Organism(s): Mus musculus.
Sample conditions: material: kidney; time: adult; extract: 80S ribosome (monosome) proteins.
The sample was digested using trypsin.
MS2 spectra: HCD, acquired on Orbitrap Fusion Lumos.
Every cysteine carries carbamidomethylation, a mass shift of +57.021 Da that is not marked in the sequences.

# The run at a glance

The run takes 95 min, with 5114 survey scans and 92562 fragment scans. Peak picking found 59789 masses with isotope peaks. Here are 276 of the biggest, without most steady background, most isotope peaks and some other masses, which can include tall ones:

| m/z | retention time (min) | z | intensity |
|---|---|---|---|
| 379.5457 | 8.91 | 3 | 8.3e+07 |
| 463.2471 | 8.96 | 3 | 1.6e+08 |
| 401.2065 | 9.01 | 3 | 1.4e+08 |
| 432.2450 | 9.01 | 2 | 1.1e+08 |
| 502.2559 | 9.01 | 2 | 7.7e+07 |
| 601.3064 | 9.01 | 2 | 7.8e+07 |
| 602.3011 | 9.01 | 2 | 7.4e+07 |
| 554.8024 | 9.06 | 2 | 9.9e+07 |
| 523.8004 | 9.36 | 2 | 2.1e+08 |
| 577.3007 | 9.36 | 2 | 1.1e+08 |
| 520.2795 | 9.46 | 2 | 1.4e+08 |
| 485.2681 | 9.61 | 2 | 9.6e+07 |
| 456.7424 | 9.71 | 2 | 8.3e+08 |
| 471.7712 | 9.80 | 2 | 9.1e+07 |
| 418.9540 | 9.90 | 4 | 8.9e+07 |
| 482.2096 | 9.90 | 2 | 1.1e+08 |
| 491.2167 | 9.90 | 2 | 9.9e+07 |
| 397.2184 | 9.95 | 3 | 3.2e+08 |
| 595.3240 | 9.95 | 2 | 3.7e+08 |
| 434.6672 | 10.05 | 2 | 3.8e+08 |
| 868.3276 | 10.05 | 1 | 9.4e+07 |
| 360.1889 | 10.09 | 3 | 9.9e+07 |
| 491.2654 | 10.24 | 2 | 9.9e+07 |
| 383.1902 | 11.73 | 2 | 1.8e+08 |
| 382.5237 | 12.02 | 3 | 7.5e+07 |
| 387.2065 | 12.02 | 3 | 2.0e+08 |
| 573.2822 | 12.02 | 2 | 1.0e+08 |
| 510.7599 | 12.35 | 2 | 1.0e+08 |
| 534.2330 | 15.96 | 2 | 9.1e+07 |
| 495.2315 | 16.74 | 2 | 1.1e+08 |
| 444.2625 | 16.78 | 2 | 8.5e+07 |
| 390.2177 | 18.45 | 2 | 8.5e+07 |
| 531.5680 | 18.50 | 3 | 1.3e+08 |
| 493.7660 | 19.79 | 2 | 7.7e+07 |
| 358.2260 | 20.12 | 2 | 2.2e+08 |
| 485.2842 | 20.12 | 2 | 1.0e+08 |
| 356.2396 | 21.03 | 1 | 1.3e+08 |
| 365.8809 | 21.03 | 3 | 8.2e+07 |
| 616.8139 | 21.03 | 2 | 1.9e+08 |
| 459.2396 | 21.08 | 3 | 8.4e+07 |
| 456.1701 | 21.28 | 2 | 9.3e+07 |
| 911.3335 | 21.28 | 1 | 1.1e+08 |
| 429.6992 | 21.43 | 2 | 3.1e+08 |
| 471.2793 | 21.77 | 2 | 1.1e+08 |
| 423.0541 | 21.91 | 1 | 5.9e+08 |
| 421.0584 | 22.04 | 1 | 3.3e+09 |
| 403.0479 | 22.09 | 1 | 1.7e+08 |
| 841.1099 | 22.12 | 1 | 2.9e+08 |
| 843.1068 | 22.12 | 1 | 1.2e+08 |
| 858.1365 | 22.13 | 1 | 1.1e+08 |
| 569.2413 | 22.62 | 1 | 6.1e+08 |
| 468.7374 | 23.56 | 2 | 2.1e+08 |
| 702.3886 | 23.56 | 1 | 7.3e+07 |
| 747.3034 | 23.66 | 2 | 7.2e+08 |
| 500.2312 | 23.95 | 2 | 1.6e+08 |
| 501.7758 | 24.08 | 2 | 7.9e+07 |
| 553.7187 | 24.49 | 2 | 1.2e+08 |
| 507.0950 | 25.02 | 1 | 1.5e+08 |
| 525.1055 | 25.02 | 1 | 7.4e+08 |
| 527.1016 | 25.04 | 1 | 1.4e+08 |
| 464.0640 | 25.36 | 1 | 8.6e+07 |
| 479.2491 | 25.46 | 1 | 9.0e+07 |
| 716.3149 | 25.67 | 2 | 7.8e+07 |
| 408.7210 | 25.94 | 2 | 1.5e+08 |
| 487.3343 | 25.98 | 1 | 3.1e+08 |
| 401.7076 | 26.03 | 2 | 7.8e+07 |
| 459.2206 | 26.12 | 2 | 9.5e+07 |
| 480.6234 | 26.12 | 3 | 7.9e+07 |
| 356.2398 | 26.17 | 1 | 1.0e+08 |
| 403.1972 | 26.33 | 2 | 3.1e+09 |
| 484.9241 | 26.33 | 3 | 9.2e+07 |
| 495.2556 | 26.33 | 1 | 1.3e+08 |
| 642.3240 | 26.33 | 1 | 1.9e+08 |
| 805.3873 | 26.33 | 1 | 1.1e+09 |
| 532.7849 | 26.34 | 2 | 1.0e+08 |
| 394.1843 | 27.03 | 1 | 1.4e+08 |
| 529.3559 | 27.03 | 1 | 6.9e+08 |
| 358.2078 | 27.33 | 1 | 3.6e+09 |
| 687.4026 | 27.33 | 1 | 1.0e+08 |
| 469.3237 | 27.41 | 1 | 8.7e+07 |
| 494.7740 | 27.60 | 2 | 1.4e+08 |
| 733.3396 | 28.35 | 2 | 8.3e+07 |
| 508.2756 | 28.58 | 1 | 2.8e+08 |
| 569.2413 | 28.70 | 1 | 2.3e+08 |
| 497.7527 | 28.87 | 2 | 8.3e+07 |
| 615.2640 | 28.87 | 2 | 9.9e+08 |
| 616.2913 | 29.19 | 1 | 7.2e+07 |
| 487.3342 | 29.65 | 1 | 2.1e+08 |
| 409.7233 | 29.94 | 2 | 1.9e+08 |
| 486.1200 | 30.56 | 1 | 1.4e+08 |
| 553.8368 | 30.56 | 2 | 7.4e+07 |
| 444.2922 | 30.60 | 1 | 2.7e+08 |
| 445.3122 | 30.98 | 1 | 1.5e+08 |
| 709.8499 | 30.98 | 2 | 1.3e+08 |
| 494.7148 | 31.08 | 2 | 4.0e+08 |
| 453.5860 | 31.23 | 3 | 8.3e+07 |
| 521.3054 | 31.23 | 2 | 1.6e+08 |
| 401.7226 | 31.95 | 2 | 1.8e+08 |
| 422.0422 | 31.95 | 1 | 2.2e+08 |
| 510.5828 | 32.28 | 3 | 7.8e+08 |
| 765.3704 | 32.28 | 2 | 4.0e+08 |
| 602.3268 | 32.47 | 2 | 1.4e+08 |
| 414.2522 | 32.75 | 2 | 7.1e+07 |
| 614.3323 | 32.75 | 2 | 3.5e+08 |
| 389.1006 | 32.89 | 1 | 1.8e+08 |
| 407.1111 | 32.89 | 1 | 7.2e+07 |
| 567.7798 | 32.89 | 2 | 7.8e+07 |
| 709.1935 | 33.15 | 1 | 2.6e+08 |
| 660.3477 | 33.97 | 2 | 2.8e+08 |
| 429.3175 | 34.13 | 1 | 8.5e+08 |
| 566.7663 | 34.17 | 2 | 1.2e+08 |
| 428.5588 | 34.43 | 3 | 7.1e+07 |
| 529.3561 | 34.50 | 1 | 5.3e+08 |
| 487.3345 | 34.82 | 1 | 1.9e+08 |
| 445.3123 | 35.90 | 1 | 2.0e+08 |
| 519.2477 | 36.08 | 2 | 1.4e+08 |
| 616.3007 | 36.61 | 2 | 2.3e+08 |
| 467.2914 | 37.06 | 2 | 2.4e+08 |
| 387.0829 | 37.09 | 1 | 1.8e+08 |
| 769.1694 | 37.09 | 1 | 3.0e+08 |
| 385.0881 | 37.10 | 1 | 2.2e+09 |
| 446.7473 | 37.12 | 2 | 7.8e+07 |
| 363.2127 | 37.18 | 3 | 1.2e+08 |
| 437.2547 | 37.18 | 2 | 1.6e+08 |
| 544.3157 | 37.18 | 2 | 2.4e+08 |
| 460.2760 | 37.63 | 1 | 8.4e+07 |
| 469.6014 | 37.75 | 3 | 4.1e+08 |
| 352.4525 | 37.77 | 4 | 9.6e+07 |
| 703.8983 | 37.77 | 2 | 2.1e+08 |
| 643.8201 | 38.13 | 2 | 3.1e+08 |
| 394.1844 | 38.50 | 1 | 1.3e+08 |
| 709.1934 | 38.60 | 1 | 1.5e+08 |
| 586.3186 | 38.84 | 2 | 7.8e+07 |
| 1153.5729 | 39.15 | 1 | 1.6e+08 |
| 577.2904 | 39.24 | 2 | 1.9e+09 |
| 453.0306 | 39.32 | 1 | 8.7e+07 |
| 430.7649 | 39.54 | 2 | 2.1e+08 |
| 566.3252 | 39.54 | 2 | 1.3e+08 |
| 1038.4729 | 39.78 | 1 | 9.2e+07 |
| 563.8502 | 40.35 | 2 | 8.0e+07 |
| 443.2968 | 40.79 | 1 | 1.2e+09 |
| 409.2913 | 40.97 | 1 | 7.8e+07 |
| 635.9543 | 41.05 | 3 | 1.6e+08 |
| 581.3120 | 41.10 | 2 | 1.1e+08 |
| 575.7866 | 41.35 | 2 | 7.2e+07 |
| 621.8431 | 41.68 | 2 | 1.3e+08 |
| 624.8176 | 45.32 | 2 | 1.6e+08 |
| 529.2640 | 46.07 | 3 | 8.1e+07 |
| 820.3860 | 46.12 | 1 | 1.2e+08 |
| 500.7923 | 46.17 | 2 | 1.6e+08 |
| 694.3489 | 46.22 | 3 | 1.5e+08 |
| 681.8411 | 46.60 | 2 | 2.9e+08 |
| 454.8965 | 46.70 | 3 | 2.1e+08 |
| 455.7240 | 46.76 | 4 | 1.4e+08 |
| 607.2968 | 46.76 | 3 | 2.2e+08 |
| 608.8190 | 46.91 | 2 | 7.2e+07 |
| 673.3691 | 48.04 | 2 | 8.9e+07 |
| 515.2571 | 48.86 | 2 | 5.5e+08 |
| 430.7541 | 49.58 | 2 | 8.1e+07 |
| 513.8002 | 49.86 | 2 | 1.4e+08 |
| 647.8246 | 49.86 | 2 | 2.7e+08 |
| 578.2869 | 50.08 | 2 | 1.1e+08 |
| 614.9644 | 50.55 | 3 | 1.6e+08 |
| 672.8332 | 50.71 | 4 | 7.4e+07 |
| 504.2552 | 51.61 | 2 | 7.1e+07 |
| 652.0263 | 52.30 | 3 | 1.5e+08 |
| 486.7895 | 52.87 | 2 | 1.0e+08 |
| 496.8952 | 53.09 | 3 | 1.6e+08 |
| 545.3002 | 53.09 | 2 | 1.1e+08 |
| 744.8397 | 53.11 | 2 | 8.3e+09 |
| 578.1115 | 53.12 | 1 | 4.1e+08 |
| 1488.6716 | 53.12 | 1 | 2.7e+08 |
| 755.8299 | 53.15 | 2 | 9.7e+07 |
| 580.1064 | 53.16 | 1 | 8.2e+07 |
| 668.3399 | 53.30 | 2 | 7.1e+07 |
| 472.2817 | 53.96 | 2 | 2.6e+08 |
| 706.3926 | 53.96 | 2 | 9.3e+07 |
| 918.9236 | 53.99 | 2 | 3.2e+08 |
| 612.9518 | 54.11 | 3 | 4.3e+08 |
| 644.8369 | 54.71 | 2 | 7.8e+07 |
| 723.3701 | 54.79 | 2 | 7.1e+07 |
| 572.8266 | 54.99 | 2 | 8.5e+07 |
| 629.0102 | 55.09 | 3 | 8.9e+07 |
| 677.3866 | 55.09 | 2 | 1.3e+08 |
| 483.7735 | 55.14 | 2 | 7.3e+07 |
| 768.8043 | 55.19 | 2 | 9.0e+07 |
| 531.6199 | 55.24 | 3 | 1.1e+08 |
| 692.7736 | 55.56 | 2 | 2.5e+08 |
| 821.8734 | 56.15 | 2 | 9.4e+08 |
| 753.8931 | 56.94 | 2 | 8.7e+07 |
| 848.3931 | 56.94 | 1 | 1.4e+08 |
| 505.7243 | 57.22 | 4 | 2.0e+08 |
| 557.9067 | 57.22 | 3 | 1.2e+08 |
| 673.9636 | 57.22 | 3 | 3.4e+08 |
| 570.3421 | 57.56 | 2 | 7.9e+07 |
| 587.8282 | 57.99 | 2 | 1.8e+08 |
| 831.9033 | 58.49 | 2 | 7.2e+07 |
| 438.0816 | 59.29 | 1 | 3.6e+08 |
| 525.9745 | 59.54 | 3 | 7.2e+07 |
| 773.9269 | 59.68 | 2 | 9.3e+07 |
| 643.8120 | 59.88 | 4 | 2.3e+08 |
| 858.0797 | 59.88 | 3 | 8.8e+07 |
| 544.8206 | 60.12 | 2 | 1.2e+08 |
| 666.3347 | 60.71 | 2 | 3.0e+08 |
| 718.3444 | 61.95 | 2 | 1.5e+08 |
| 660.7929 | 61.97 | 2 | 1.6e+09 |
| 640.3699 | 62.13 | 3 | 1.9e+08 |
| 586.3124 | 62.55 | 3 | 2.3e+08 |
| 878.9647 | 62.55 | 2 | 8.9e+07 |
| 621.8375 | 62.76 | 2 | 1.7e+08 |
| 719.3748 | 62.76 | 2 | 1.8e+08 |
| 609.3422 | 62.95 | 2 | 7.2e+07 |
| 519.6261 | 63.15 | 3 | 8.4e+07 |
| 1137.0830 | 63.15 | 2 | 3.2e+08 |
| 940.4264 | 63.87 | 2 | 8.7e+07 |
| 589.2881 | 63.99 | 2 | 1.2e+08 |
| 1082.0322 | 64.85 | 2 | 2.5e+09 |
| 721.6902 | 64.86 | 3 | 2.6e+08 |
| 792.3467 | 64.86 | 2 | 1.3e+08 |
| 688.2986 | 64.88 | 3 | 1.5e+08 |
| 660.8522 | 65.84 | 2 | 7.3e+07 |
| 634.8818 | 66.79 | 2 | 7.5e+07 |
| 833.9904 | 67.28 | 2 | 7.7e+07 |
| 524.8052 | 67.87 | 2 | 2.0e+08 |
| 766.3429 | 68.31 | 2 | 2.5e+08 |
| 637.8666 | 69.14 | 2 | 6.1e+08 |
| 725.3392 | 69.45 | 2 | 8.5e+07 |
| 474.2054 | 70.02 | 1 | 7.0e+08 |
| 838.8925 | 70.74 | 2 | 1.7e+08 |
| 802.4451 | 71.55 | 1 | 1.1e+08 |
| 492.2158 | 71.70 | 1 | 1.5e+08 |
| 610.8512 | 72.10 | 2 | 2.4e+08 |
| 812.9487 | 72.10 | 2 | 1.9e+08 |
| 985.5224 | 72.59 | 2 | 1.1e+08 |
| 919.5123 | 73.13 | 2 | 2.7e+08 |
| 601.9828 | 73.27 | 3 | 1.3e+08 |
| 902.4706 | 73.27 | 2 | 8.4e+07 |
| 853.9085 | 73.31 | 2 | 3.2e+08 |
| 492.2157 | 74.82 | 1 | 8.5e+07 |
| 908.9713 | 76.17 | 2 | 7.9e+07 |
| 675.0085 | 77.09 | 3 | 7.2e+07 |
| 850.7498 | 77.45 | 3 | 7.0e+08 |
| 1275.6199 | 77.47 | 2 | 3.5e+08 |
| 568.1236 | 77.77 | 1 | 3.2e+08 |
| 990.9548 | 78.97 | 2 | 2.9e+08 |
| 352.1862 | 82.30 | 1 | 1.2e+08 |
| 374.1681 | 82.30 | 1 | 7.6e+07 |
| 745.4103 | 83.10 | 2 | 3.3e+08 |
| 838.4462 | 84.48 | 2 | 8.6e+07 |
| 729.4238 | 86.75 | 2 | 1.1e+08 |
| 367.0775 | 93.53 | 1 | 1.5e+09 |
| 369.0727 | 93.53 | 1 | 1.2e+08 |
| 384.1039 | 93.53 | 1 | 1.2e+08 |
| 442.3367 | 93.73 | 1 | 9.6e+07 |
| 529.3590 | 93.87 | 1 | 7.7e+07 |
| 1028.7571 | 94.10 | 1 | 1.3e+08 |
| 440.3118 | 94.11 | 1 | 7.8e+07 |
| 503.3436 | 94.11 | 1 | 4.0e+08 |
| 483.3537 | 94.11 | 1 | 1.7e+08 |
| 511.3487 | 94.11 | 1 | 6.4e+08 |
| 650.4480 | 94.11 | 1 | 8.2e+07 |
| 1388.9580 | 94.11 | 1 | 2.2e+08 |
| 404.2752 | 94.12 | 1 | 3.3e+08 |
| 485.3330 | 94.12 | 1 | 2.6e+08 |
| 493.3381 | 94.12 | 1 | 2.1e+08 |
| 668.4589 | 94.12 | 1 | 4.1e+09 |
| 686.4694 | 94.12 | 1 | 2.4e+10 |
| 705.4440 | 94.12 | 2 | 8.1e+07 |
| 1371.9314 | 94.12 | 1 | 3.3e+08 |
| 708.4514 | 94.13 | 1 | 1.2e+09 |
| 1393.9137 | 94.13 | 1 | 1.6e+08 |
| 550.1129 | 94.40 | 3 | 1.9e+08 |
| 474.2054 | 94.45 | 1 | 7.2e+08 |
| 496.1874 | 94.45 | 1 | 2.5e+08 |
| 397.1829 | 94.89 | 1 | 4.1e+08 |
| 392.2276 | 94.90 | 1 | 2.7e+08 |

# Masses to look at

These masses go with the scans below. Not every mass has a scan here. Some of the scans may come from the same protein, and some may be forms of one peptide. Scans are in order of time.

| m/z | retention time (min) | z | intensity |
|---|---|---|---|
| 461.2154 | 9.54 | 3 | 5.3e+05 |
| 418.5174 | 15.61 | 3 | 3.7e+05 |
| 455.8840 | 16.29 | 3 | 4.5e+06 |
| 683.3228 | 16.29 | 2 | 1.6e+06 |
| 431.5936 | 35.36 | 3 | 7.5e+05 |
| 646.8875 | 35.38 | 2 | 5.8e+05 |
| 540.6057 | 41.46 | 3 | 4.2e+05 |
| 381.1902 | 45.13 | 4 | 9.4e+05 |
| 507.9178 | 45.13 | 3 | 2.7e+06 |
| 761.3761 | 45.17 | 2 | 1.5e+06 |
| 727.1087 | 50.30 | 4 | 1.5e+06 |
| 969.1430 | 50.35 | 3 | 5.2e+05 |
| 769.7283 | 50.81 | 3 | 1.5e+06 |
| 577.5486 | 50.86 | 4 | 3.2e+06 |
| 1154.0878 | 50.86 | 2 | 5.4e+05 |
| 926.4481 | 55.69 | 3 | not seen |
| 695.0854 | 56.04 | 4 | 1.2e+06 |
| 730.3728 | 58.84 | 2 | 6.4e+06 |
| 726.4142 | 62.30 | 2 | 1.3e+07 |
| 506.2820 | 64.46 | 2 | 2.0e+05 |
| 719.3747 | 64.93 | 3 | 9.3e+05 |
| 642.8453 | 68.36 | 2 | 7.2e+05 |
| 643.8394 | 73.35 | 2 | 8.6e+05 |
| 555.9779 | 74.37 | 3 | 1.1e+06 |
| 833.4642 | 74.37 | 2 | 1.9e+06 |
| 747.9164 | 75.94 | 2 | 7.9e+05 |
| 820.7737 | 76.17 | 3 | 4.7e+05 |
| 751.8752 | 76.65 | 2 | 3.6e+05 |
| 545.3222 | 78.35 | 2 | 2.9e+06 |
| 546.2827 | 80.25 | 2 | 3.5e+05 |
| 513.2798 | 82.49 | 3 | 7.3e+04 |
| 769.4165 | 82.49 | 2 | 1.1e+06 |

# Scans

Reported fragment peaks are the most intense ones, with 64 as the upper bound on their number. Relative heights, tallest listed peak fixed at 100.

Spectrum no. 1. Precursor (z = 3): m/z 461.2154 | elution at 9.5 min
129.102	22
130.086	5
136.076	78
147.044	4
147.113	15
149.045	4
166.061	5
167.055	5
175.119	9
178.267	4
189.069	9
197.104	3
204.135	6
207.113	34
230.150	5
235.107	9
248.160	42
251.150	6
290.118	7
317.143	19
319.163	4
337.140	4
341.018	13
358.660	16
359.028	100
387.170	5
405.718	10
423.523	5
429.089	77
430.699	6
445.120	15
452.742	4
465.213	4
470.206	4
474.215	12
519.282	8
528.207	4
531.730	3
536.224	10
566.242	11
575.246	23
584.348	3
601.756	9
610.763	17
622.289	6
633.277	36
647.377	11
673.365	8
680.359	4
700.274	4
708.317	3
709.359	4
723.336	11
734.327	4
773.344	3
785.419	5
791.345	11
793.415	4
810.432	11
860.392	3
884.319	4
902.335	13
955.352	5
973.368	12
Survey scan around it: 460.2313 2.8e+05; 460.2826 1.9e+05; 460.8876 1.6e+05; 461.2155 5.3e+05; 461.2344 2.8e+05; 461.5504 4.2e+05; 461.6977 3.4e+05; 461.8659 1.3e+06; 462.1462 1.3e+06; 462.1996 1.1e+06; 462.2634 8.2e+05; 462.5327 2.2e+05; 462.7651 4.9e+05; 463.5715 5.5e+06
First choice: IHSCFAM[+15.9949]TDRK
ID confidence: probable
Source protein: a variant or close relative of Acyl-CoA dehydrogenase family member 10 (Acad10, Q8K370)
Fragment assignments: y1-H2O (129.102), b6++ (358.660), y1 (147.113), y9++ (566.242), y4 (519.282), b2 (251.150), y1-NH3 (130.086)

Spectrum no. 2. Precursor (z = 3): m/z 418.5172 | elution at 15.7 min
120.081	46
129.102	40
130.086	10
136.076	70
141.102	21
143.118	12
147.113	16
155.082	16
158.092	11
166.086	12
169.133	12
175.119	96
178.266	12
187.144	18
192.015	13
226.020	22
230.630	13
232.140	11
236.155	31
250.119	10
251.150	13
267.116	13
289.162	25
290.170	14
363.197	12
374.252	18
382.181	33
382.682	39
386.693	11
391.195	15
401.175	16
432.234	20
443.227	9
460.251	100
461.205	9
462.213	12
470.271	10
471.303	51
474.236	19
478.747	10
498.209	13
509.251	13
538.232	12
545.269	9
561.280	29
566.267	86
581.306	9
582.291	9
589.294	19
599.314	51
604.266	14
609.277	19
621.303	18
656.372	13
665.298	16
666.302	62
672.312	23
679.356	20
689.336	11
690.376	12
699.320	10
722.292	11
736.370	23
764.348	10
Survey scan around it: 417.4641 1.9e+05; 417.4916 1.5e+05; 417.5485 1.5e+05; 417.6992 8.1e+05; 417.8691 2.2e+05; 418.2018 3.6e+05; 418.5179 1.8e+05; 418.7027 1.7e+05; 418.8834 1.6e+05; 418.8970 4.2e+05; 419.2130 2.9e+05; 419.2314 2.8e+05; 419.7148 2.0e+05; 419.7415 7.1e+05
First choice: IHSCFAM[+15.9949]TDR
ID confidence: confident
Source protein: a variant or close relative of Acyl-CoA dehydrogenase family member 10 (Acad10, Q8K370)
Fragment assignments: y1 (175.119), imm. F (120.081), y5 (609.277), y3 (391.195), b4 (498.209), b2 (251.150), y4 (538.232), y1-NH3 (158.092), y5-CH4SO (545.269)

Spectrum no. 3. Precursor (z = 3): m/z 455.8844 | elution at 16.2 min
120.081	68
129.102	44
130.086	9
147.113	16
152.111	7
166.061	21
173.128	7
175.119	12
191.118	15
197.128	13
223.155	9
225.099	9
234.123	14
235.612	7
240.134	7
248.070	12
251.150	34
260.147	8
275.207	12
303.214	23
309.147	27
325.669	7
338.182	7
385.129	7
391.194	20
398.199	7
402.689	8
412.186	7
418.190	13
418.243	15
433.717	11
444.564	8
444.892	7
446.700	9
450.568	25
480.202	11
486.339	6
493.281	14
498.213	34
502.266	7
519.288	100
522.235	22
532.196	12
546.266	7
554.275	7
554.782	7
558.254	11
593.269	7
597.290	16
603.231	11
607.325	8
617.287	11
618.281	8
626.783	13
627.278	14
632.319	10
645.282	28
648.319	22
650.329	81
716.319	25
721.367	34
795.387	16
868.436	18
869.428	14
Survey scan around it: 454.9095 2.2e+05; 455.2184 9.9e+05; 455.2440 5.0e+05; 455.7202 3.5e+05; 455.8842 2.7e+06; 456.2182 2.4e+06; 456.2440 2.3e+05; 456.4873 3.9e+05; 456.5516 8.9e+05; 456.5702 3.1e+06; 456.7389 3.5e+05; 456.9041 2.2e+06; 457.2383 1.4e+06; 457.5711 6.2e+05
Relative to scan 1, this peptide measures about 15.99 Da lighter. The peaks in common include scan 1's b2, y1 and y4. Shifted by that mass, divided by the ion's charge: scan 1's y9++ to 558.254.
First choice: IHSCFAMTDRK
ID confidence: confident
Source protein: a variant or close relative of Acyl-CoA dehydrogenase family member 10 (Acad10, Q8K370)
Fragment assignments: y4 (519.288), y5 (650.329), imm. F (120.081), y1-H2O (129.102), y6 (721.367), b4 (498.213), b2 (251.150), b5 (645.282), b6 (716.319), y2 (303.214), y7 (868.436), y1 (147.113), y3 (418.243), y10+++ (418.190), y10++ (626.783), int(HSCF) (532.196), int(SC) (248.070), b4-H2O (480.202), y9++ (558.254), a5 (617.287), y5-H2O (632.319), a2 (223.155), y1-NH3 (130.086), int(HS) (225.099), y4++ (260.147), y2++ (152.111), y5++ (325.669), y4-NH3 (502.266), b3 (338.182), int(HSC) (385.129)

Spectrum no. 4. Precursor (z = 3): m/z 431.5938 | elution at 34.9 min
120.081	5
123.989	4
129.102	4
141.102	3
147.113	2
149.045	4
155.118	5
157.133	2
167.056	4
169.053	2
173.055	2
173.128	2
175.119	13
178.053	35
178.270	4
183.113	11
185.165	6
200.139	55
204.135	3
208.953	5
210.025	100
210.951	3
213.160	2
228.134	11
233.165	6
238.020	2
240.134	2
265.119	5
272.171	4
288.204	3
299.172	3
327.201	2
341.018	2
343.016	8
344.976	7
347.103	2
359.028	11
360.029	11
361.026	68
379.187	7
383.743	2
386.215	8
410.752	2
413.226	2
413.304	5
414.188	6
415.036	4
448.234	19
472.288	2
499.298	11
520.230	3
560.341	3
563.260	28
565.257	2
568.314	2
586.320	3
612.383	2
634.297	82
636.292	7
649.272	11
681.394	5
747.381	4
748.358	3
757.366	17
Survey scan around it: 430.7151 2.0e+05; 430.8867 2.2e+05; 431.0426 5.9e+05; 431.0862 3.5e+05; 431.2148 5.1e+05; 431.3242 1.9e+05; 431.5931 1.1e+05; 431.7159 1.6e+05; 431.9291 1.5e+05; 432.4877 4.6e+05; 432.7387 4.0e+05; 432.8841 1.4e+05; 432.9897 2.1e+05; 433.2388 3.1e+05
First choice: VPKENILLGPGR
ID confidence: possible
Other possibilities: VPKENIILGPGR (possible)
Source protein: Acyl-CoA dehydrogenase family member 10 (Acad10, Q8K370)
Fragment assignments (best match): y1 (175.119), y5 (499.298), y4 (386.215), b6 (681.394), y6 (612.383), b5 (568.314)

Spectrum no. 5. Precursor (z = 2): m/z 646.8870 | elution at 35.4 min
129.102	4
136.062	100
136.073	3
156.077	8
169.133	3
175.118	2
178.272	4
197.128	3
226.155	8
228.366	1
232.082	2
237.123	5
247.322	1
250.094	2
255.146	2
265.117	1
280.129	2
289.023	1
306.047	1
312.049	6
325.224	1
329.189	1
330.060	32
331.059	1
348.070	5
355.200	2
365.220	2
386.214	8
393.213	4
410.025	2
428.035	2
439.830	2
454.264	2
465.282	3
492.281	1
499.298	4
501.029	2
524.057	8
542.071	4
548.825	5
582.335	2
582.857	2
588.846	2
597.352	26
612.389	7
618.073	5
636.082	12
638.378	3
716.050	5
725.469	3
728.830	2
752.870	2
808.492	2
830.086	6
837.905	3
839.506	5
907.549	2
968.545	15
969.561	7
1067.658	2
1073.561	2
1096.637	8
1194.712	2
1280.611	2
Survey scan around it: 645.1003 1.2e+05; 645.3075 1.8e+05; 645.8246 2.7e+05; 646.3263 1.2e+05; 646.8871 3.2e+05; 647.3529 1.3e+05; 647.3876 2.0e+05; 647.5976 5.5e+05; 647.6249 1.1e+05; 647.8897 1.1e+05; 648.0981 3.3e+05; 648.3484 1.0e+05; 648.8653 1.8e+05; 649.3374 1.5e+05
First choice: VPKENILLGPGR
ID confidence: possible
Other possibilities: VPKENIILGPGR (possible)
Source protein: Acyl-CoA dehydrogenase family member 10 (Acad10, Q8K370)
Fragment assignments (best match): y11++ (597.352), y9 (968.545), y4 (386.214), y10 (1096.637), y6 (612.389), y8 (839.506), y10++ (548.825), y5 (499.298), y7 (725.469), a2 (169.133), parent-NH3++ (638.378), b2 (197.128), y11-NH3++ (588.846), b8 (907.549), b4 (454.264), y1 (175.118), b3 (325.224), y3 (329.189)

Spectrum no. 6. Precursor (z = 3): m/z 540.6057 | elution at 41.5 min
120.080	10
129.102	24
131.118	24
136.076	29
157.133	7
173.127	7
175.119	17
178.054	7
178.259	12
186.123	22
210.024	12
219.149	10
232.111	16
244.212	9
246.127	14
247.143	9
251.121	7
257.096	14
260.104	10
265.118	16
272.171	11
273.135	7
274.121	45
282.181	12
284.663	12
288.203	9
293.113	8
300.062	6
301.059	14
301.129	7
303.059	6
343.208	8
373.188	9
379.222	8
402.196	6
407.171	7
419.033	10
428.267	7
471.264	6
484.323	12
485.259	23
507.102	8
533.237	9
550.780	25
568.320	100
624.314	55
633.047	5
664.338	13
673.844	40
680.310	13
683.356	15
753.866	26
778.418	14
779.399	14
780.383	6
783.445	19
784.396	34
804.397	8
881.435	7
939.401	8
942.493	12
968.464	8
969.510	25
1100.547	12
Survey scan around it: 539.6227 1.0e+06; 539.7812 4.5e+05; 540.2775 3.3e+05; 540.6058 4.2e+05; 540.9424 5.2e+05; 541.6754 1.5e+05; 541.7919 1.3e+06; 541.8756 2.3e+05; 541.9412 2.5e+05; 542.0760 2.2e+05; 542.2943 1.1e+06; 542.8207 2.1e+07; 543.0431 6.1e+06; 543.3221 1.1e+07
First choice: LCVFMGKTDPQAPR
ID confidence: confident
Source protein: Acyl-CoA dehydrogenase family member 10 (Acad10, Q8K370)
Fragment assignments: y5 (568.320), y11++ (624.314), b2 (274.121), y12++ (673.844), y7 (784.396), y13++ (753.866), y10++ (550.780), y9 (969.510), y9++ (485.259), int(GK) (186.123), y1 (175.119), int(CV-CO) (232.111), y6 (683.356), a2 (246.127), y10 (1100.547), y5++ (284.663), y2 (272.171), int(VF-CO) (219.149), imm. F (120.080), int(CV) (260.104), int(VF) (247.143), b3 (373.188), y3 (343.208), int(CVF) (407.171), int(GKTD) (402.196), y4 (471.264)

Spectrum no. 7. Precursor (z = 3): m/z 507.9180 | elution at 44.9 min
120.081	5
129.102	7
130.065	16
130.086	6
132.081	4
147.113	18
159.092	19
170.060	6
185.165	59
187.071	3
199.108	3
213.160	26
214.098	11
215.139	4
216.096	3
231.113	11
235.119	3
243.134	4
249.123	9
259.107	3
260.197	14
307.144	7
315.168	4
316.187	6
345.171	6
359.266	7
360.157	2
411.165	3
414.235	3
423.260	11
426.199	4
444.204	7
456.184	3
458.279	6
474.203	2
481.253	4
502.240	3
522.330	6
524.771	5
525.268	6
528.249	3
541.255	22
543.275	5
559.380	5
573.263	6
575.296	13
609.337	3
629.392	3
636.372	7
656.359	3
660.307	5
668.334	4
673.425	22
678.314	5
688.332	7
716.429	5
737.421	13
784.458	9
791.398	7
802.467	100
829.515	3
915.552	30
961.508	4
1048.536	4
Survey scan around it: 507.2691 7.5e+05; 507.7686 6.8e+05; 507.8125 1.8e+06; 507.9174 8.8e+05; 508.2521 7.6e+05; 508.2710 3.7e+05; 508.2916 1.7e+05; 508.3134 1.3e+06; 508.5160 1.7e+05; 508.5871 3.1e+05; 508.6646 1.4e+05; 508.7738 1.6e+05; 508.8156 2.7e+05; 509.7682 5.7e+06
First choice: WWTSGILHPHCK
ID confidence: confident
Source protein: a variant or close relative of Acyl-CoA dehydrogenase family member 10 (Acad10, Q8K370)
Fragment assignments: y4 (541.255), imm. W (159.092), y1 (147.113), y10++ (575.296), y3 (444.204), y6 (791.398), y2 (307.144), y1-H2O (129.102), y1-NH3 (130.086), a2 (345.171), y5 (678.314), y9++ (524.771), y11++ (668.334), y9 (1048.536), y8++ (481.253), y8 (961.508), parent-NH3+++ (502.240)
Probable second peptide in the scan: VLENSLVLK (2+, m/z 507.81): b2 (213.160), y2 (260.197), y3 (359.266), b5 (543.275), y5 (559.380), b6 (656.359), y6 (673.425), y7 (802.467), y8 (915.552)

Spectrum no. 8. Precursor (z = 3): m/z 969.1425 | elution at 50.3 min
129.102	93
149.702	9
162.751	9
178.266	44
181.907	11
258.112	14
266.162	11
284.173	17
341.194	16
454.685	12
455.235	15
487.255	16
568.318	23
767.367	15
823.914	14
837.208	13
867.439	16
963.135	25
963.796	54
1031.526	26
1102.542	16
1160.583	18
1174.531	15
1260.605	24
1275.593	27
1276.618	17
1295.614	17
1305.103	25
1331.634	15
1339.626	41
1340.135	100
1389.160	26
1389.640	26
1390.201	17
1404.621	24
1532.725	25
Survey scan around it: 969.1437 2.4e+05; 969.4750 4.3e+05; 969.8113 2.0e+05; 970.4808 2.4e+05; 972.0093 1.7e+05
First choice: KVASSDASNIEASIKEEDNSYVINGHK
ID confidence: confident
Source protein: a variant or close relative of Acyl-CoA dehydrogenase family member 10 (Acad10, Q8K370)
Fragment assignments: y25++ isotope (1340.135), y1-H2O (129.102), y25++ (1339.626), y11 (1275.593), y9 (1031.526), y26++ (1389.160), parent-H2O+++ (963.135), y13 (1532.725), y12 (1404.621), b13 (1260.605), y5 (568.318), y2 (284.173), b11 (1102.542), b10++ (487.255), y3 (341.194), y4 (455.235), y2-H2O (266.162)

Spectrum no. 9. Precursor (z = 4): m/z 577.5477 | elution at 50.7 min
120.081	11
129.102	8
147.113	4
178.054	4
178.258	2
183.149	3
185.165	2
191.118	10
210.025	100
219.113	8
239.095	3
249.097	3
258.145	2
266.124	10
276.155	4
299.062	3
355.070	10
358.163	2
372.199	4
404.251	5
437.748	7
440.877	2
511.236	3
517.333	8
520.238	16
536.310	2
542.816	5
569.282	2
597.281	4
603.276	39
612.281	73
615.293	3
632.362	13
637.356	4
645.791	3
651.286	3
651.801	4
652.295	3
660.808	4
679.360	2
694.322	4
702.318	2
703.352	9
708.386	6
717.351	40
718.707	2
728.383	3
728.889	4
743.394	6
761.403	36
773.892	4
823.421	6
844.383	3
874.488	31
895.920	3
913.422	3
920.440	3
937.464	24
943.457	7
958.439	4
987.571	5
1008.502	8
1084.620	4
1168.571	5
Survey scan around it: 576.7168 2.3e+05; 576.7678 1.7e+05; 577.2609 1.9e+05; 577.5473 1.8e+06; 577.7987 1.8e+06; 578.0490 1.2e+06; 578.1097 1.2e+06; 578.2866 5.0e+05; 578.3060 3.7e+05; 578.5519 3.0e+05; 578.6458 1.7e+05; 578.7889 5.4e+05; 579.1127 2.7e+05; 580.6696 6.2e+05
First choice: HQASADRWSPSPLIEDLKEK
ID confidence: confident
Source protein: Acyl-CoA dehydrogenase family member 10 (Acad10, Q8K370)
Fragment assignments: b11++ (612.281), b13++ (717.351), b11-H2O++ (603.276), y6 (761.403), y7 (874.488), b9++ (520.238), y5 (632.362), b2 (266.124), y1-H2O (129.102), y4 (517.333), y7++ (437.748), b17-H2O++ (943.457), y6-H2O (743.394), y8 (987.571), y3 (404.251), y9++ (542.816), int(PSPLIE) (637.356), y1 (147.113), b12-H2O++ (651.801), y6-H2O++ (372.199), y9 (1084.620), y2 (276.155), b12++ (660.808), b14++ (773.892), b16++ (895.920), b2-NH3 (249.097), b12-NH3++ (652.295), b9-H2O++ (511.236), int(IED) (358.163), y2-H2O (258.145), b12+++ (440.877)

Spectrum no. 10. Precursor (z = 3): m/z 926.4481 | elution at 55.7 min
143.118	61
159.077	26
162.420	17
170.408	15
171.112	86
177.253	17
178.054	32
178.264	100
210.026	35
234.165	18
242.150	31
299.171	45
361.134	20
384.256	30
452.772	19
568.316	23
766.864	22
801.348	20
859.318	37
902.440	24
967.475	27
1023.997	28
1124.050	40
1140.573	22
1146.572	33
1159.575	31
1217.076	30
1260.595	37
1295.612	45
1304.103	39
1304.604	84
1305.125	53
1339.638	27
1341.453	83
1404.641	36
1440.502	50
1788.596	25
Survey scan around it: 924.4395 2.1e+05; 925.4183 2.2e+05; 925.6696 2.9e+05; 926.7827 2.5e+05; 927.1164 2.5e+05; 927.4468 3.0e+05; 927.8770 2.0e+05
Compared with scan 8, the neutral mass is about 128.08 Da lighter. The peaks in common include that scan's y5, y12 and y25++.
First choice: VASSDASNIEASIKEEDNSYVINGHK
ID confidence: probable
Source protein: a variant or close relative of Acyl-CoA dehydrogenase family member 10 (Acad10, Q8K370)
Fragment assignments: b2 (171.112), y24++ isotope (1304.604), a2 (143.118), y24-NH3++ (1295.612), y20++ (1124.050), y24++ (1304.103), y23++ (1260.595), y12 (1404.641), y10 (1146.572), y21++ (1159.575), y22++ (1217.076), y25++ (1339.638), y16++ (902.440), y5 (568.316), y13++ (766.864), int(ASSD) (361.134)

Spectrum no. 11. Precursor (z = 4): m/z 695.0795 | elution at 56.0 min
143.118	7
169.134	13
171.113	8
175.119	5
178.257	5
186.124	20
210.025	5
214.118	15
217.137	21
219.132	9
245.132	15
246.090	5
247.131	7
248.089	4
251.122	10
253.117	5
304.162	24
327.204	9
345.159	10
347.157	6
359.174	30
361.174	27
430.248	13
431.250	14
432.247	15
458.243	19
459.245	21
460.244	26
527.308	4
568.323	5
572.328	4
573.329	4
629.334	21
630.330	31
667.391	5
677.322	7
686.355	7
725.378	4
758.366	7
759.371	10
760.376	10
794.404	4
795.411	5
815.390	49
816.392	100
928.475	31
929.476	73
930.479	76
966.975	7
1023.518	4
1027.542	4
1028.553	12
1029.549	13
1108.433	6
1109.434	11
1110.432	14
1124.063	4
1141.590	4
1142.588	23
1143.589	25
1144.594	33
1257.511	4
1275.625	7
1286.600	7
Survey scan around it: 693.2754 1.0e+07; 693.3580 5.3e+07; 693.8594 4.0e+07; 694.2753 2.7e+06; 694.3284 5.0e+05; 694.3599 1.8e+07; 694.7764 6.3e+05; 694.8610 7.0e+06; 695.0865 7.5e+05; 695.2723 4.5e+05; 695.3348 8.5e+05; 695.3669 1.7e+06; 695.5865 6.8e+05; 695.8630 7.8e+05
The same neutral mass as scan 10, in a different charge state and at about the same time. Recurring here: scan 10's b2, y5 and y20++.
First choice: VASSDASNIEASIKEEDNSYVINGHK
ID confidence: probable
Source protein: a variant or close relative of Acyl-CoA dehydrogenase family member 10 (Acad10, Q8K370)
Fragment assignments: b16++ (816.392), y8++ (459.245), b2 (171.113), a2 (143.118), y17++ (966.975), y13-NH3++ (758.366), y5 (568.323), y6 (667.391), y20++ (1124.063), y18++ (1023.518)

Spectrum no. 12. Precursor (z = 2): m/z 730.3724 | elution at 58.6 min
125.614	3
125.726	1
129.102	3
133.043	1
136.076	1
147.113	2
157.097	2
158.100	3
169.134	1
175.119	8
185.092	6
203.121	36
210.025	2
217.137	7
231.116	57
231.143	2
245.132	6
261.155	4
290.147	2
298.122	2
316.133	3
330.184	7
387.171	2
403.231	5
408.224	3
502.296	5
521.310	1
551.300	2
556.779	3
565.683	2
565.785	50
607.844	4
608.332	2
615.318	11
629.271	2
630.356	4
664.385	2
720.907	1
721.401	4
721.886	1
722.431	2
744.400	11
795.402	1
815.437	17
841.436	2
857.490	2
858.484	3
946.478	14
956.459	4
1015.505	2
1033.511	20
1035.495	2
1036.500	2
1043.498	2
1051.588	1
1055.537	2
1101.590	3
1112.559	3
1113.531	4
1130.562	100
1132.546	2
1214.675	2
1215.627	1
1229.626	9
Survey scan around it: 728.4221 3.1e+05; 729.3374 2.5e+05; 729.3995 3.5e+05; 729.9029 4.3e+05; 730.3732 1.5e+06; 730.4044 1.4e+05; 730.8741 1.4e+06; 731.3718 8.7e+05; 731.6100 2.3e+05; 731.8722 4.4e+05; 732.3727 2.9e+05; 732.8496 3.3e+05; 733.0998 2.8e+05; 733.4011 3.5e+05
First choice: MVVPSMANQVIDR
ID confidence: confident
Source protein: a variant or close relative of Acyl-CoA dehydrogenase family member 10 (Acad10, Q8K370)
Fragment assignments: y10 (1130.562), b2 (231.116), y10++ (565.785), a2 (203.121), y9 (1033.511), y7 (815.437), y8 (946.478), y6 (744.400), y11++ (615.318), y11 (1229.626), y1 (175.119), b3 (330.184), int(PS) (185.092), y4 (502.296), y3 (403.231), y5 (630.356), y10-NH3 (1113.531), y10-H2O++ (556.779), int(PSM) (316.133), y7++ (408.224), y10-H2O (1112.559), int(PSM-H2O) (298.122), y2 (290.147), int(PSMA) (387.171), int(PS-CO) (157.097), y9-H2O (1015.505), int(PSMANQ) (629.271)

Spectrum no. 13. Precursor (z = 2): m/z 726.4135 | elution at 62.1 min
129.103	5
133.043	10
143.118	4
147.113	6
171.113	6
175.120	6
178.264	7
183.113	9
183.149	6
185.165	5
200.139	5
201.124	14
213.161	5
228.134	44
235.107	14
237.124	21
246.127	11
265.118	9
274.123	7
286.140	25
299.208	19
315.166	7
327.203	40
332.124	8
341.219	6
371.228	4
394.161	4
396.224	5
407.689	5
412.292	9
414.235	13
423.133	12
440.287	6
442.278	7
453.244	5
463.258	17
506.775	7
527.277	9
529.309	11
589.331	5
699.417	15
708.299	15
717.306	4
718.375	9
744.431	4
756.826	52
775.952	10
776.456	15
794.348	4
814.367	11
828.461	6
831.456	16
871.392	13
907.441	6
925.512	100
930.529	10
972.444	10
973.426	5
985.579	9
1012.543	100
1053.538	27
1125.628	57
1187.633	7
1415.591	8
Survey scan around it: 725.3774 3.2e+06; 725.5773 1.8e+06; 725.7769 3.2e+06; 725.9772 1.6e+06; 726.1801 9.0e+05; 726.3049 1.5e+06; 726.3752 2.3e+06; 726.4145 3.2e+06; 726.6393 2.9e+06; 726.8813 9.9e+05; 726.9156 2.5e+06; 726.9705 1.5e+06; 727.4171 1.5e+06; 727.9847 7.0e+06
First choice: GGLVISPEGLSPAVR
ID confidence: confident
Source protein: Acyl-CoA dehydrogenase family member 10 (Acad10, Q8K370)
Fragment assignments: y9 (925.512), y10 (1012.543), y11 (1125.628), b3 (228.134), b4 (327.203), a4 (299.208), y9++ (463.258), y7 (699.417), int(IS) (201.124), y5 (529.309), a5 (412.292), int(IS-H2O) (183.113), y10++ (506.775), y4 (442.278), y1 (175.120), y8 (828.461), b5 (440.287), int(GL) (171.113), a3 (200.139), int(LV-CO) (185.165), int(LV) (213.161), int(GL-CO) (143.118)

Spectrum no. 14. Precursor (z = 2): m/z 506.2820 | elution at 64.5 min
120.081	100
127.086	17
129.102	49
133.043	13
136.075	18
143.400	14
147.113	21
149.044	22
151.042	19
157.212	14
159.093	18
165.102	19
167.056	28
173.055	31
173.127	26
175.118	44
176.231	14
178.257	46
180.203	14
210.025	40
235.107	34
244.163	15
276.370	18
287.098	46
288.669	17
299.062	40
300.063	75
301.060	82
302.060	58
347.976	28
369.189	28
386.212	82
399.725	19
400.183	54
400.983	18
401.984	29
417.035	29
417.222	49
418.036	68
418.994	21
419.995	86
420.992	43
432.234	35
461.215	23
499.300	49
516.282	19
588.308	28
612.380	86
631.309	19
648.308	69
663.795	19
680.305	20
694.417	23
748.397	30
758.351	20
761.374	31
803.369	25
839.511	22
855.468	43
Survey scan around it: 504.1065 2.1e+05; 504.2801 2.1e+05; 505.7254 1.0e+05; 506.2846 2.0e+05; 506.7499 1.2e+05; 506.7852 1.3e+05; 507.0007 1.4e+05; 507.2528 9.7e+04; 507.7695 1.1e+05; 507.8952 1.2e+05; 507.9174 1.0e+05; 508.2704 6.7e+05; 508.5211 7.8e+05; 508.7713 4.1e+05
First choice: [+43.0058]-ENILLGPGR
ID confidence: possible
Other possibilities: [+43.0058]-ENIILGPGR (possible)
Source protein: Acyl-CoA dehydrogenase family member 10 (Acad10, Q8K370)
Fragment assignments (best match): y6 (612.380), y4 (386.212), b3 (400.183), y5 (499.300), b2 (287.098), y1 (175.118), b1 (173.055), y4-NH3 (369.189), y8 (839.511)

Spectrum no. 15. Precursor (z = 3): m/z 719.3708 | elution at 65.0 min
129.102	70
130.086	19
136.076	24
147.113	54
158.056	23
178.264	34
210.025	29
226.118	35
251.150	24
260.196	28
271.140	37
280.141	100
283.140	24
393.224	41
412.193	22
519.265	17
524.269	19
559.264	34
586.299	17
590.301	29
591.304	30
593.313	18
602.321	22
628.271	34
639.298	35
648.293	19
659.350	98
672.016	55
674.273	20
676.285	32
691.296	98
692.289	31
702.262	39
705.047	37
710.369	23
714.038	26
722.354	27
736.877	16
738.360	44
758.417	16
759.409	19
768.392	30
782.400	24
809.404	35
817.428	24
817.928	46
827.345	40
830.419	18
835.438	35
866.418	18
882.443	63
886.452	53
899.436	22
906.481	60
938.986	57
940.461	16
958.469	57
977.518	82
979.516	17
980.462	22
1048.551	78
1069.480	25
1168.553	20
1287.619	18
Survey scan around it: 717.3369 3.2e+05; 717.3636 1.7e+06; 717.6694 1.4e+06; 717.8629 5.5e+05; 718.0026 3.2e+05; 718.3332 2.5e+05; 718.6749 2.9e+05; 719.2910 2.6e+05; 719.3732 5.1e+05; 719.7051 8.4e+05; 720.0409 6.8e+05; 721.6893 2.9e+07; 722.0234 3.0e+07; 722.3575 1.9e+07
First choice: AAHLMDVAGNKAAALEMAMIK
ID confidence: confident
Source protein: a variant or close relative of Acyl-CoA dehydrogenase family member 10 (Acad10, Q8K370)
Fragment assignments: b3 (280.141), y9 (977.518), y10 (1048.551), y1-H2O (129.102), y17++ (882.443), y8 (906.481), y18++ (938.986), y19+++ (672.016), y1 (147.113), b7 (738.360), b4 (393.224), y7 (835.438), b8 (809.404), b6 (639.298), b12++ (590.301), y2 (260.196), y6 (722.354), int(HL) (251.150), y7-H2O (817.428), b16++ (782.400), a7 (710.369), b10 (980.462), y15++ (759.409), y1-NH3 (130.086), b5 (524.269), b9 (866.418), y5 (593.313), b19-NH3++ (940.461)

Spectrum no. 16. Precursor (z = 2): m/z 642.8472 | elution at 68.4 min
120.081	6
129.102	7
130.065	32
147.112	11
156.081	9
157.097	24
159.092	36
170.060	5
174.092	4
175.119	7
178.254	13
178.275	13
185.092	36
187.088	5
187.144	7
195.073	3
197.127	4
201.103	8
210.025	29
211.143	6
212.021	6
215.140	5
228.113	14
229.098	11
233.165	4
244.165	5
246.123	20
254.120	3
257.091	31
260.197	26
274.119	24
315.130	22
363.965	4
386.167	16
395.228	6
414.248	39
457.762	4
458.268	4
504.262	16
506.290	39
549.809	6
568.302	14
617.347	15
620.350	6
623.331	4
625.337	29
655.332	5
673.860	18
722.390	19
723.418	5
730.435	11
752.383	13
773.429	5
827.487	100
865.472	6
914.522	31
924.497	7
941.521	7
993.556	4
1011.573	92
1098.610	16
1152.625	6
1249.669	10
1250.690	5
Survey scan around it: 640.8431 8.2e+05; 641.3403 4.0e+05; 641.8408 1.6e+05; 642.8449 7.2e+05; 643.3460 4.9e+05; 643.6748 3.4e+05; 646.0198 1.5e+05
First choice: WSPSPLIEDLK
ID confidence: confident
Source protein: Acyl-CoA dehydrogenase family member 10 (Acad10, Q8K370)
Fragment assignments: y7 (827.487), y9 (1011.573), y7++ (414.248), y9++ (506.290), int(SP) (185.092), imm. W (159.092), y8 (914.522), y2 (260.197), b2 (274.119), int(SP-CO) (157.097), a2 (246.123), y10 (1098.610), y4 (504.262), y5 (617.347), int(PLIED) (568.302), y6 (730.435), y1 (147.112), y1-H2O (129.102), y10++ (549.809), int(PSPL) (395.228), int(PL) (211.143), y9-H2O (993.556), y8++ isotope (458.268), y8++ (457.762)

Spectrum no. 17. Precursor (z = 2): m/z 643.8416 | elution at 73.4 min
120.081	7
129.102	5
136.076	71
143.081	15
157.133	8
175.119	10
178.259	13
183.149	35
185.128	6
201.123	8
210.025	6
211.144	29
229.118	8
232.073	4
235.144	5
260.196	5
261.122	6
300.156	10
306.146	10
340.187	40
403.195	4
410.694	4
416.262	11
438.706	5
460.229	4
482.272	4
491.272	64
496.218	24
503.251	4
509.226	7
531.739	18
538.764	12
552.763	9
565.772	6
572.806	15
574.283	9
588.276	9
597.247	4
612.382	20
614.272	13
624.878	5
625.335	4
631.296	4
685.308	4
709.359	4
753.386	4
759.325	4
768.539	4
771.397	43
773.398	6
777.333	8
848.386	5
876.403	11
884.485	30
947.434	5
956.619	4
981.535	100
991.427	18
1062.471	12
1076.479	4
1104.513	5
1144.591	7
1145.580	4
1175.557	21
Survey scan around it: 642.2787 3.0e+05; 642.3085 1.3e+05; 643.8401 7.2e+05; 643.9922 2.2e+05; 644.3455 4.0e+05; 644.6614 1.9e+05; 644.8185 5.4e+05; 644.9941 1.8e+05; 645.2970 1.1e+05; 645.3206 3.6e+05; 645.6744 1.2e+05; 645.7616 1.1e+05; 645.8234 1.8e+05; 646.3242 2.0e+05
First choice: [+43.0058]-VYPLEPELQR
ID confidence: probable
Source protein: Acyl-CoA dehydrogenase family member 10 (Acad10, Q8K370)
Fragment assignments: y8 (981.535), imm. Y (136.076), y8++ (491.272), y6 (771.397), int(PLE) (340.187), int(PL-CO) (183.149), y7 (884.485), int(PL) (211.144), y9++ (572.806), b1 (143.081), y3 (416.262), y1 (175.119), b2 (306.146), y9 (1144.591), int(YP) (261.122), y8-H2O++ (482.272), b3 (403.195), int(YPLE) (503.251), y5-NH3 (625.335), y6-H2O (753.386)

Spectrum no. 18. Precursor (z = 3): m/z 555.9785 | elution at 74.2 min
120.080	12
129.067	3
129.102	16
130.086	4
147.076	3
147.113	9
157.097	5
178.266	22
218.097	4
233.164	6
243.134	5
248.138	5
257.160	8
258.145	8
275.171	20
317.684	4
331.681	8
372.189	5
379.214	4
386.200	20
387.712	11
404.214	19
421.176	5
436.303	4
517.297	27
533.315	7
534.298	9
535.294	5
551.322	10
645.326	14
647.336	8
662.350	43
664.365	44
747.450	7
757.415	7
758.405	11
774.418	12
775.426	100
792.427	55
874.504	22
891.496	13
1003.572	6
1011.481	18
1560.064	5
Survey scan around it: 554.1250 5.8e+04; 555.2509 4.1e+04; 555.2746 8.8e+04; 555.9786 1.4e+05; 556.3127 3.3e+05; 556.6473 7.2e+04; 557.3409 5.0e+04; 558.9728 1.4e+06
First choice: KLYEQLVQFIEQK
ID confidence: confident
Source protein: Acyl-CoA dehydrogenase family member 10 (Acad10, Q8K370)
Fragment assignments: b6 (775.426), y6 (792.427), y5 (664.365), b5 (662.350), y4 (517.297), b7 (874.504), y3-H2O (386.200), y2 (275.171), y3 (404.214), y1-H2O (129.102), b5-NH3 (645.326), y7 (891.496), imm. F (120.080), y6-H2O (774.418), y6-H2O++ (387.712), b6-NH3 (758.405), y1 (147.113), y2-H2O (257.160), y2-NH3 (258.145), b5++ (331.681), y5-NH3 (647.336), int(IE) (243.134), b6-H2O++ (379.214), y1-NH3 (130.086)

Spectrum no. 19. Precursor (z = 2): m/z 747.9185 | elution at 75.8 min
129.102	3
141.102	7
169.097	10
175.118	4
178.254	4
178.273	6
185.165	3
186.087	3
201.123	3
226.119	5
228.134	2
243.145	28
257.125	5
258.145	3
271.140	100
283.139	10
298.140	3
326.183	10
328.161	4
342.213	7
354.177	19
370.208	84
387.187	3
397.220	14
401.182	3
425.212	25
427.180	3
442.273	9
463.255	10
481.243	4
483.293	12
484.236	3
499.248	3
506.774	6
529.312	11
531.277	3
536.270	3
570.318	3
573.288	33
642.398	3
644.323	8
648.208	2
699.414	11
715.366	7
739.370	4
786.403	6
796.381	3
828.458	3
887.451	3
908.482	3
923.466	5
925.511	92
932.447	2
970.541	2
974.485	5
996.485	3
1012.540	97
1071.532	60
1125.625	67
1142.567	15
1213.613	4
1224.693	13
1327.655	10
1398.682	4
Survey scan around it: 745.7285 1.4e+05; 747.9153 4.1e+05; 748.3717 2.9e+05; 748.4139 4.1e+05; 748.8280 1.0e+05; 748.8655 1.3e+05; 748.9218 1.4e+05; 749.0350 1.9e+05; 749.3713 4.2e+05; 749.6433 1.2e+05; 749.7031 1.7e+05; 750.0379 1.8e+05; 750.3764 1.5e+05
Against scan 13, this peptide measures about 43.01 Da heavier. The peaks in common include scan 13's y5, y7, y8, y9, y9++, y10, y10++ and y11. Shifted by that mass: scan 13's b3 to 271.140, b4 to 370.208, b5 to 483.293.
First choice: [+43.0058]-GGLVISPEGLSPAVR
ID confidence: likely
Source protein: Acyl-CoA dehydrogenase family member 10 (Acad10, Q8K370), if the peptide is right
Fragment assignments: b3 (271.140), y10 (1012.540), y9 (925.511), b4 (370.208), y11 (1125.625), a3 (243.145), y12 (1224.693), b5 (483.293), y5 (529.312), y7 (699.414), int(PA) (169.097), y9++ (463.255), y4 (442.273), int(PA-CO) (141.102), a4 (342.213), y10++ (506.774), y1 (175.118), int(GLS) (258.145), int(PEGLS) (484.236), int(EGLS) (387.187), y6 (642.398), y8 (828.458), b6 (570.318), y9-NH3 (908.482), int(IS) (201.123)

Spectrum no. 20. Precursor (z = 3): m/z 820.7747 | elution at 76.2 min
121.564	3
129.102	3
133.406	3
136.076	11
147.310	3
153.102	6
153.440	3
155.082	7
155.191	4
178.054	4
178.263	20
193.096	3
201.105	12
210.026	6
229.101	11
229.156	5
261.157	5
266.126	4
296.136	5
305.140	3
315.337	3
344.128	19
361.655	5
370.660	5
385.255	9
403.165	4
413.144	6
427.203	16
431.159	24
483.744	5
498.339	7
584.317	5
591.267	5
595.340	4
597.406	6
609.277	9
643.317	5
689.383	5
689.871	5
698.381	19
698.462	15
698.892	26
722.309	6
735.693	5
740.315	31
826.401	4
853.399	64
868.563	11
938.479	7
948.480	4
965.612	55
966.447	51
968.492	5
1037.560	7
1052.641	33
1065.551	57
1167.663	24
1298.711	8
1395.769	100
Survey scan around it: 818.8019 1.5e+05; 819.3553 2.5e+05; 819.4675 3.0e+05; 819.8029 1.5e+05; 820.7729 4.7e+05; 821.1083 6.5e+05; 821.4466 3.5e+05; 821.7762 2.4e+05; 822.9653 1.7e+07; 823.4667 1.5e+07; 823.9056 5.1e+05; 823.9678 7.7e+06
First choice: HQQQSMLLVPMDSPGITVIRPL
ID confidence: confident
Source protein: Acyl-CoA dehydrogenase family member 10 (Acad10, Q8K370)
Fragment assignments: y13 (1395.769), b7 (853.399), b9 (1065.551), y9 (965.612), y10 (1052.641), b6 (740.315), y11 (1167.663), int(PMDS) (431.159), int(PMD) (344.128), y13++ (698.381), b7++ (427.203), y6 (698.462), int(PM-CO) (201.105), int(PM) (229.101), y8 (868.563), y3 (385.255), b5 (609.277), y12 (1298.711), y4 (498.339), a9 (1037.560), int(PG) (155.082), b6-H2O (722.309), y5 (597.406), b6-H2O++ (361.655), b8++ (483.744), b5-H2O (591.267), y13-H2O++ (689.383), y13-NH3++ (689.871), b5-H2O++ (296.136), b6++ (370.660), y2 (229.156), b2 (266.126), b8-H2O (948.480), b5++ (305.140)

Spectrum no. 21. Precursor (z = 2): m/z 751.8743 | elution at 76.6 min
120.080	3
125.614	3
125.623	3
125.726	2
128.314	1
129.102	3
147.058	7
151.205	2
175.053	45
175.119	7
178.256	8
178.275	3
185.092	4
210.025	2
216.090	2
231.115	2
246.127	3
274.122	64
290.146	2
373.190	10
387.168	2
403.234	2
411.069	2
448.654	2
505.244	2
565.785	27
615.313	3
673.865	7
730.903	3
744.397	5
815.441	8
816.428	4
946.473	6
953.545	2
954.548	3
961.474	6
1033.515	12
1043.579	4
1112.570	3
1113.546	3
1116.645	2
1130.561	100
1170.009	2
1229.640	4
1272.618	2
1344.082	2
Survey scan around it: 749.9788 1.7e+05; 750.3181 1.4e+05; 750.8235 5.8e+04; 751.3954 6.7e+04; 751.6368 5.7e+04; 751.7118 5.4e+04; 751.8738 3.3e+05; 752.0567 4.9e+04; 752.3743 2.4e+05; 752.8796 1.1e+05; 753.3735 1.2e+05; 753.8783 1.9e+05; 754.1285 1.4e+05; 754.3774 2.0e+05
Relative to scan 12, this peptide measures about 43.00 Da heavier. The peaks in common include that scan's y6, y7, y8, y9, y10, y10++, y11 and y11++. Moved by the same mass: that scan's b2 to 274.122, b3 to 373.190.
First choice: [+43.0058]-MVVPSMANQVIDR
ID confidence: probable
Source protein: a variant or close relative of Acyl-CoA dehydrogenase family member 10 (Acad10, Q8K370)
Fragment assignments: y10 (1130.561), b2 (274.122), b1 (175.053), y10++ (565.785), y9 (1033.515), b3 (373.190), y7 (815.441), a1 (147.058), y1 (175.119), y8 (946.473), y6 (744.397), int(PS) (185.092), y11 (1229.640), y10-NH3 (1113.546), y10-H2O (1112.570), a2 (246.127), y11++ (615.313), y2 (290.146), y3 (403.234), int(PSMA) (387.168)

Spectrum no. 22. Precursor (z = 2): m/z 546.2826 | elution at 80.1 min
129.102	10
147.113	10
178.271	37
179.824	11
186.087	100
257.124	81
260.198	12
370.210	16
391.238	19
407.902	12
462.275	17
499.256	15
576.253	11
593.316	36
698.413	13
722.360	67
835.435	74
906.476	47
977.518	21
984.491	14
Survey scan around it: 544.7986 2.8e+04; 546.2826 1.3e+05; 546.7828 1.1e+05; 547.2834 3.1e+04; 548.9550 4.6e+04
Compared with scan 15, this peptide measures about 1064.54 Da lighter. The peaks in common include that scan's y1, y2, y5, y6, y7, y8 and y9.
First choice: [+43.0058]-AAALEMAMIK
ID confidence: probable
Source protein: a variant or close relative of Acyl-CoA dehydrogenase family member 10 (Acad10, Q8K370)
Fragment assignments: b2 (186.087), b3 (257.124), y7 (835.435), y6 (722.360), y8 (906.476), y5 (593.316), y9 (977.518), y3 (391.238), y4 (462.275), b4 (370.210), b5 (499.256), y2 (260.198), y1-H2O (129.102), y1 (147.113)

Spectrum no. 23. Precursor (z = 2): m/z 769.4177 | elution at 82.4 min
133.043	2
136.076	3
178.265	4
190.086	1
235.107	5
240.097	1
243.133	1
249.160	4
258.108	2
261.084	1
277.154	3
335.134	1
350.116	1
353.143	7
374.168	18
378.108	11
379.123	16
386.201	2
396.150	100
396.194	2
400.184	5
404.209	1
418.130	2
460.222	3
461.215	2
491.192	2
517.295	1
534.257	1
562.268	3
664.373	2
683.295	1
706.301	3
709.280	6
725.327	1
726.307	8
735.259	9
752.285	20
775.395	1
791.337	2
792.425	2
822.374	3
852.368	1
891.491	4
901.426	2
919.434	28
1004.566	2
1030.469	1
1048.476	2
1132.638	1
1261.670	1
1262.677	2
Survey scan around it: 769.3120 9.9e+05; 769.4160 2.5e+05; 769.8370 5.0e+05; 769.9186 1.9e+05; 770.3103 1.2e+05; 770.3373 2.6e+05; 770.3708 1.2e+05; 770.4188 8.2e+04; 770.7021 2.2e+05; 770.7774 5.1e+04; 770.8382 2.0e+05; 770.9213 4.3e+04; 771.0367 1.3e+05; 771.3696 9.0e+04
Relative to scan 18, the neutral mass is about 128.09 Da lighter. Shared peaks include scan 18's y3, y4, y5, y6 and y7. Shifted by that mass: scan 18's b5 to 534.257 (b4 here).
First choice: LYEQLVQFIEQK
ID confidence: probable
Source protein: Acyl-CoA dehydrogenase family member 10 (Acad10, Q8K370)
Fragment assignments: a2 (249.160), y7 (891.491), imm. Y (136.076), b2 (277.154), y8 (1004.566), y5 (664.373), y6 (792.425), y3-H2O (386.201), y10 isotope (1262.677), y9 (1132.638), y10 (1261.670), y3 (404.209), b4 (534.257), y4 (517.295), y6-NH3 (775.395)

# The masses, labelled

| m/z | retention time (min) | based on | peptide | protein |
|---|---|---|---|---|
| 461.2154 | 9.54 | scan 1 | IHSCFAM[+15.9949]TDRK | a variant or close relative of Acad10 |
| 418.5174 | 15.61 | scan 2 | IHSCFAM[+15.9949]TDR | a variant or close relative of Acad10 |
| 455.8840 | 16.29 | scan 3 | IHSCFAMTDRK | a variant or close relative of Acad10 |
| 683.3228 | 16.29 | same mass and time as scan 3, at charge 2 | IHSCFAMTDRK | a variant or close relative of Acad10 |
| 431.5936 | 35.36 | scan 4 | VPKENILLGPGR (I or L uncertain) | Acad10 |
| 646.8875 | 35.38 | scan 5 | VPKENILLGPGR (I or L uncertain) | Acad10 |
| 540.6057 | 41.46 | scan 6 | LCVFMGKTDPQAPR | Acad10 |
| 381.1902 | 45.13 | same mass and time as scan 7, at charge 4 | WWTSGILHPHCK | a variant or close relative of Acad10 |
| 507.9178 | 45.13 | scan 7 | WWTSGILHPHCK | a variant or close relative of Acad10 |
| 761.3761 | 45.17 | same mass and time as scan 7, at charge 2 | WWTSGILHPHCK | a variant or close relative of Acad10 |
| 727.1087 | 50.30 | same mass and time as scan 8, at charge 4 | KVASSDASNIEASIKEEDNSYVINGHK | a variant or close relative of Acad10 |
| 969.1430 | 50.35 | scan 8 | KVASSDASNIEASIKEEDNSYVINGHK | a variant or close relative of Acad10 |
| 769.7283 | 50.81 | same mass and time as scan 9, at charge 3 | HQASADRWSPSPLIEDLKEK | Acad10 |
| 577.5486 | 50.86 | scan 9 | HQASADRWSPSPLIEDLKEK | Acad10 |
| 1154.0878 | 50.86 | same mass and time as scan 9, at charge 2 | HQASADRWSPSPLIEDLKEK | Acad10 |
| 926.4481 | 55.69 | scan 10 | VASSDASNIEASIKEEDNSYVINGHK | a variant or close relative of Acad10 |
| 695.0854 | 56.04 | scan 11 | VASSDASNIEASIKEEDNSYVINGHK | a variant or close relative of Acad10 |
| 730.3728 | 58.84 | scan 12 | MVVPSMANQVIDR | a variant or close relative of Acad10 |
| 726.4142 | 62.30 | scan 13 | GGLVISPEGLSPAVR | Acad10 |
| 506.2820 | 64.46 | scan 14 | [+43.0058]-ENILLGPGR (I or L uncertain) | Acad10 |
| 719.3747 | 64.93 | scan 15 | AAHLMDVAGNKAAALEMAMIK | a variant or close relative of Acad10 |
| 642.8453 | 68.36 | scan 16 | WSPSPLIEDLK | Acad10 |
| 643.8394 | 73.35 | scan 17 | [+43.0058]-VYPLEPELQR | Acad10 |
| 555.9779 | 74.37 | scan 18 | KLYEQLVQFIEQK | Acad10 |
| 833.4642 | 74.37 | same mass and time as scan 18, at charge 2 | KLYEQLVQFIEQK | Acad10 |
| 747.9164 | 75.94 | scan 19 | [+43.0058]-GGLVISPEGLSPAVR (uncertain) | Acad10, if the peptide is right |
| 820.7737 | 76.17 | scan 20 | HQQQSMLLVPMDSPGITVIRPL | Acad10 |
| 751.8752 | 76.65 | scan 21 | [+43.0058]-MVVPSMANQVIDR | a variant or close relative of Acad10 |
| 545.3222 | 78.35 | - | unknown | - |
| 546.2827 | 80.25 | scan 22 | [+43.0058]-AAALEMAMIK | a variant or close relative of Acad10 |
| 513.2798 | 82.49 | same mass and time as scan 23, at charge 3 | LYEQLVQFIEQK | Acad10 |
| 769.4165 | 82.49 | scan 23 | LYEQLVQFIEQK | Acad10 |

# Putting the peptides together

- Scans 1, 2, 3, 4, 5, 6, 7, 8, 9, 10, 11, 12, 13, 14, 15, 16, 17, 18, 20, 21, 22 and 23: 18 peptides of Acyl-CoA dehydrogenase family member 10 (Acad10, Q8K370) or of its close relatives. Scan 19 may belong here too.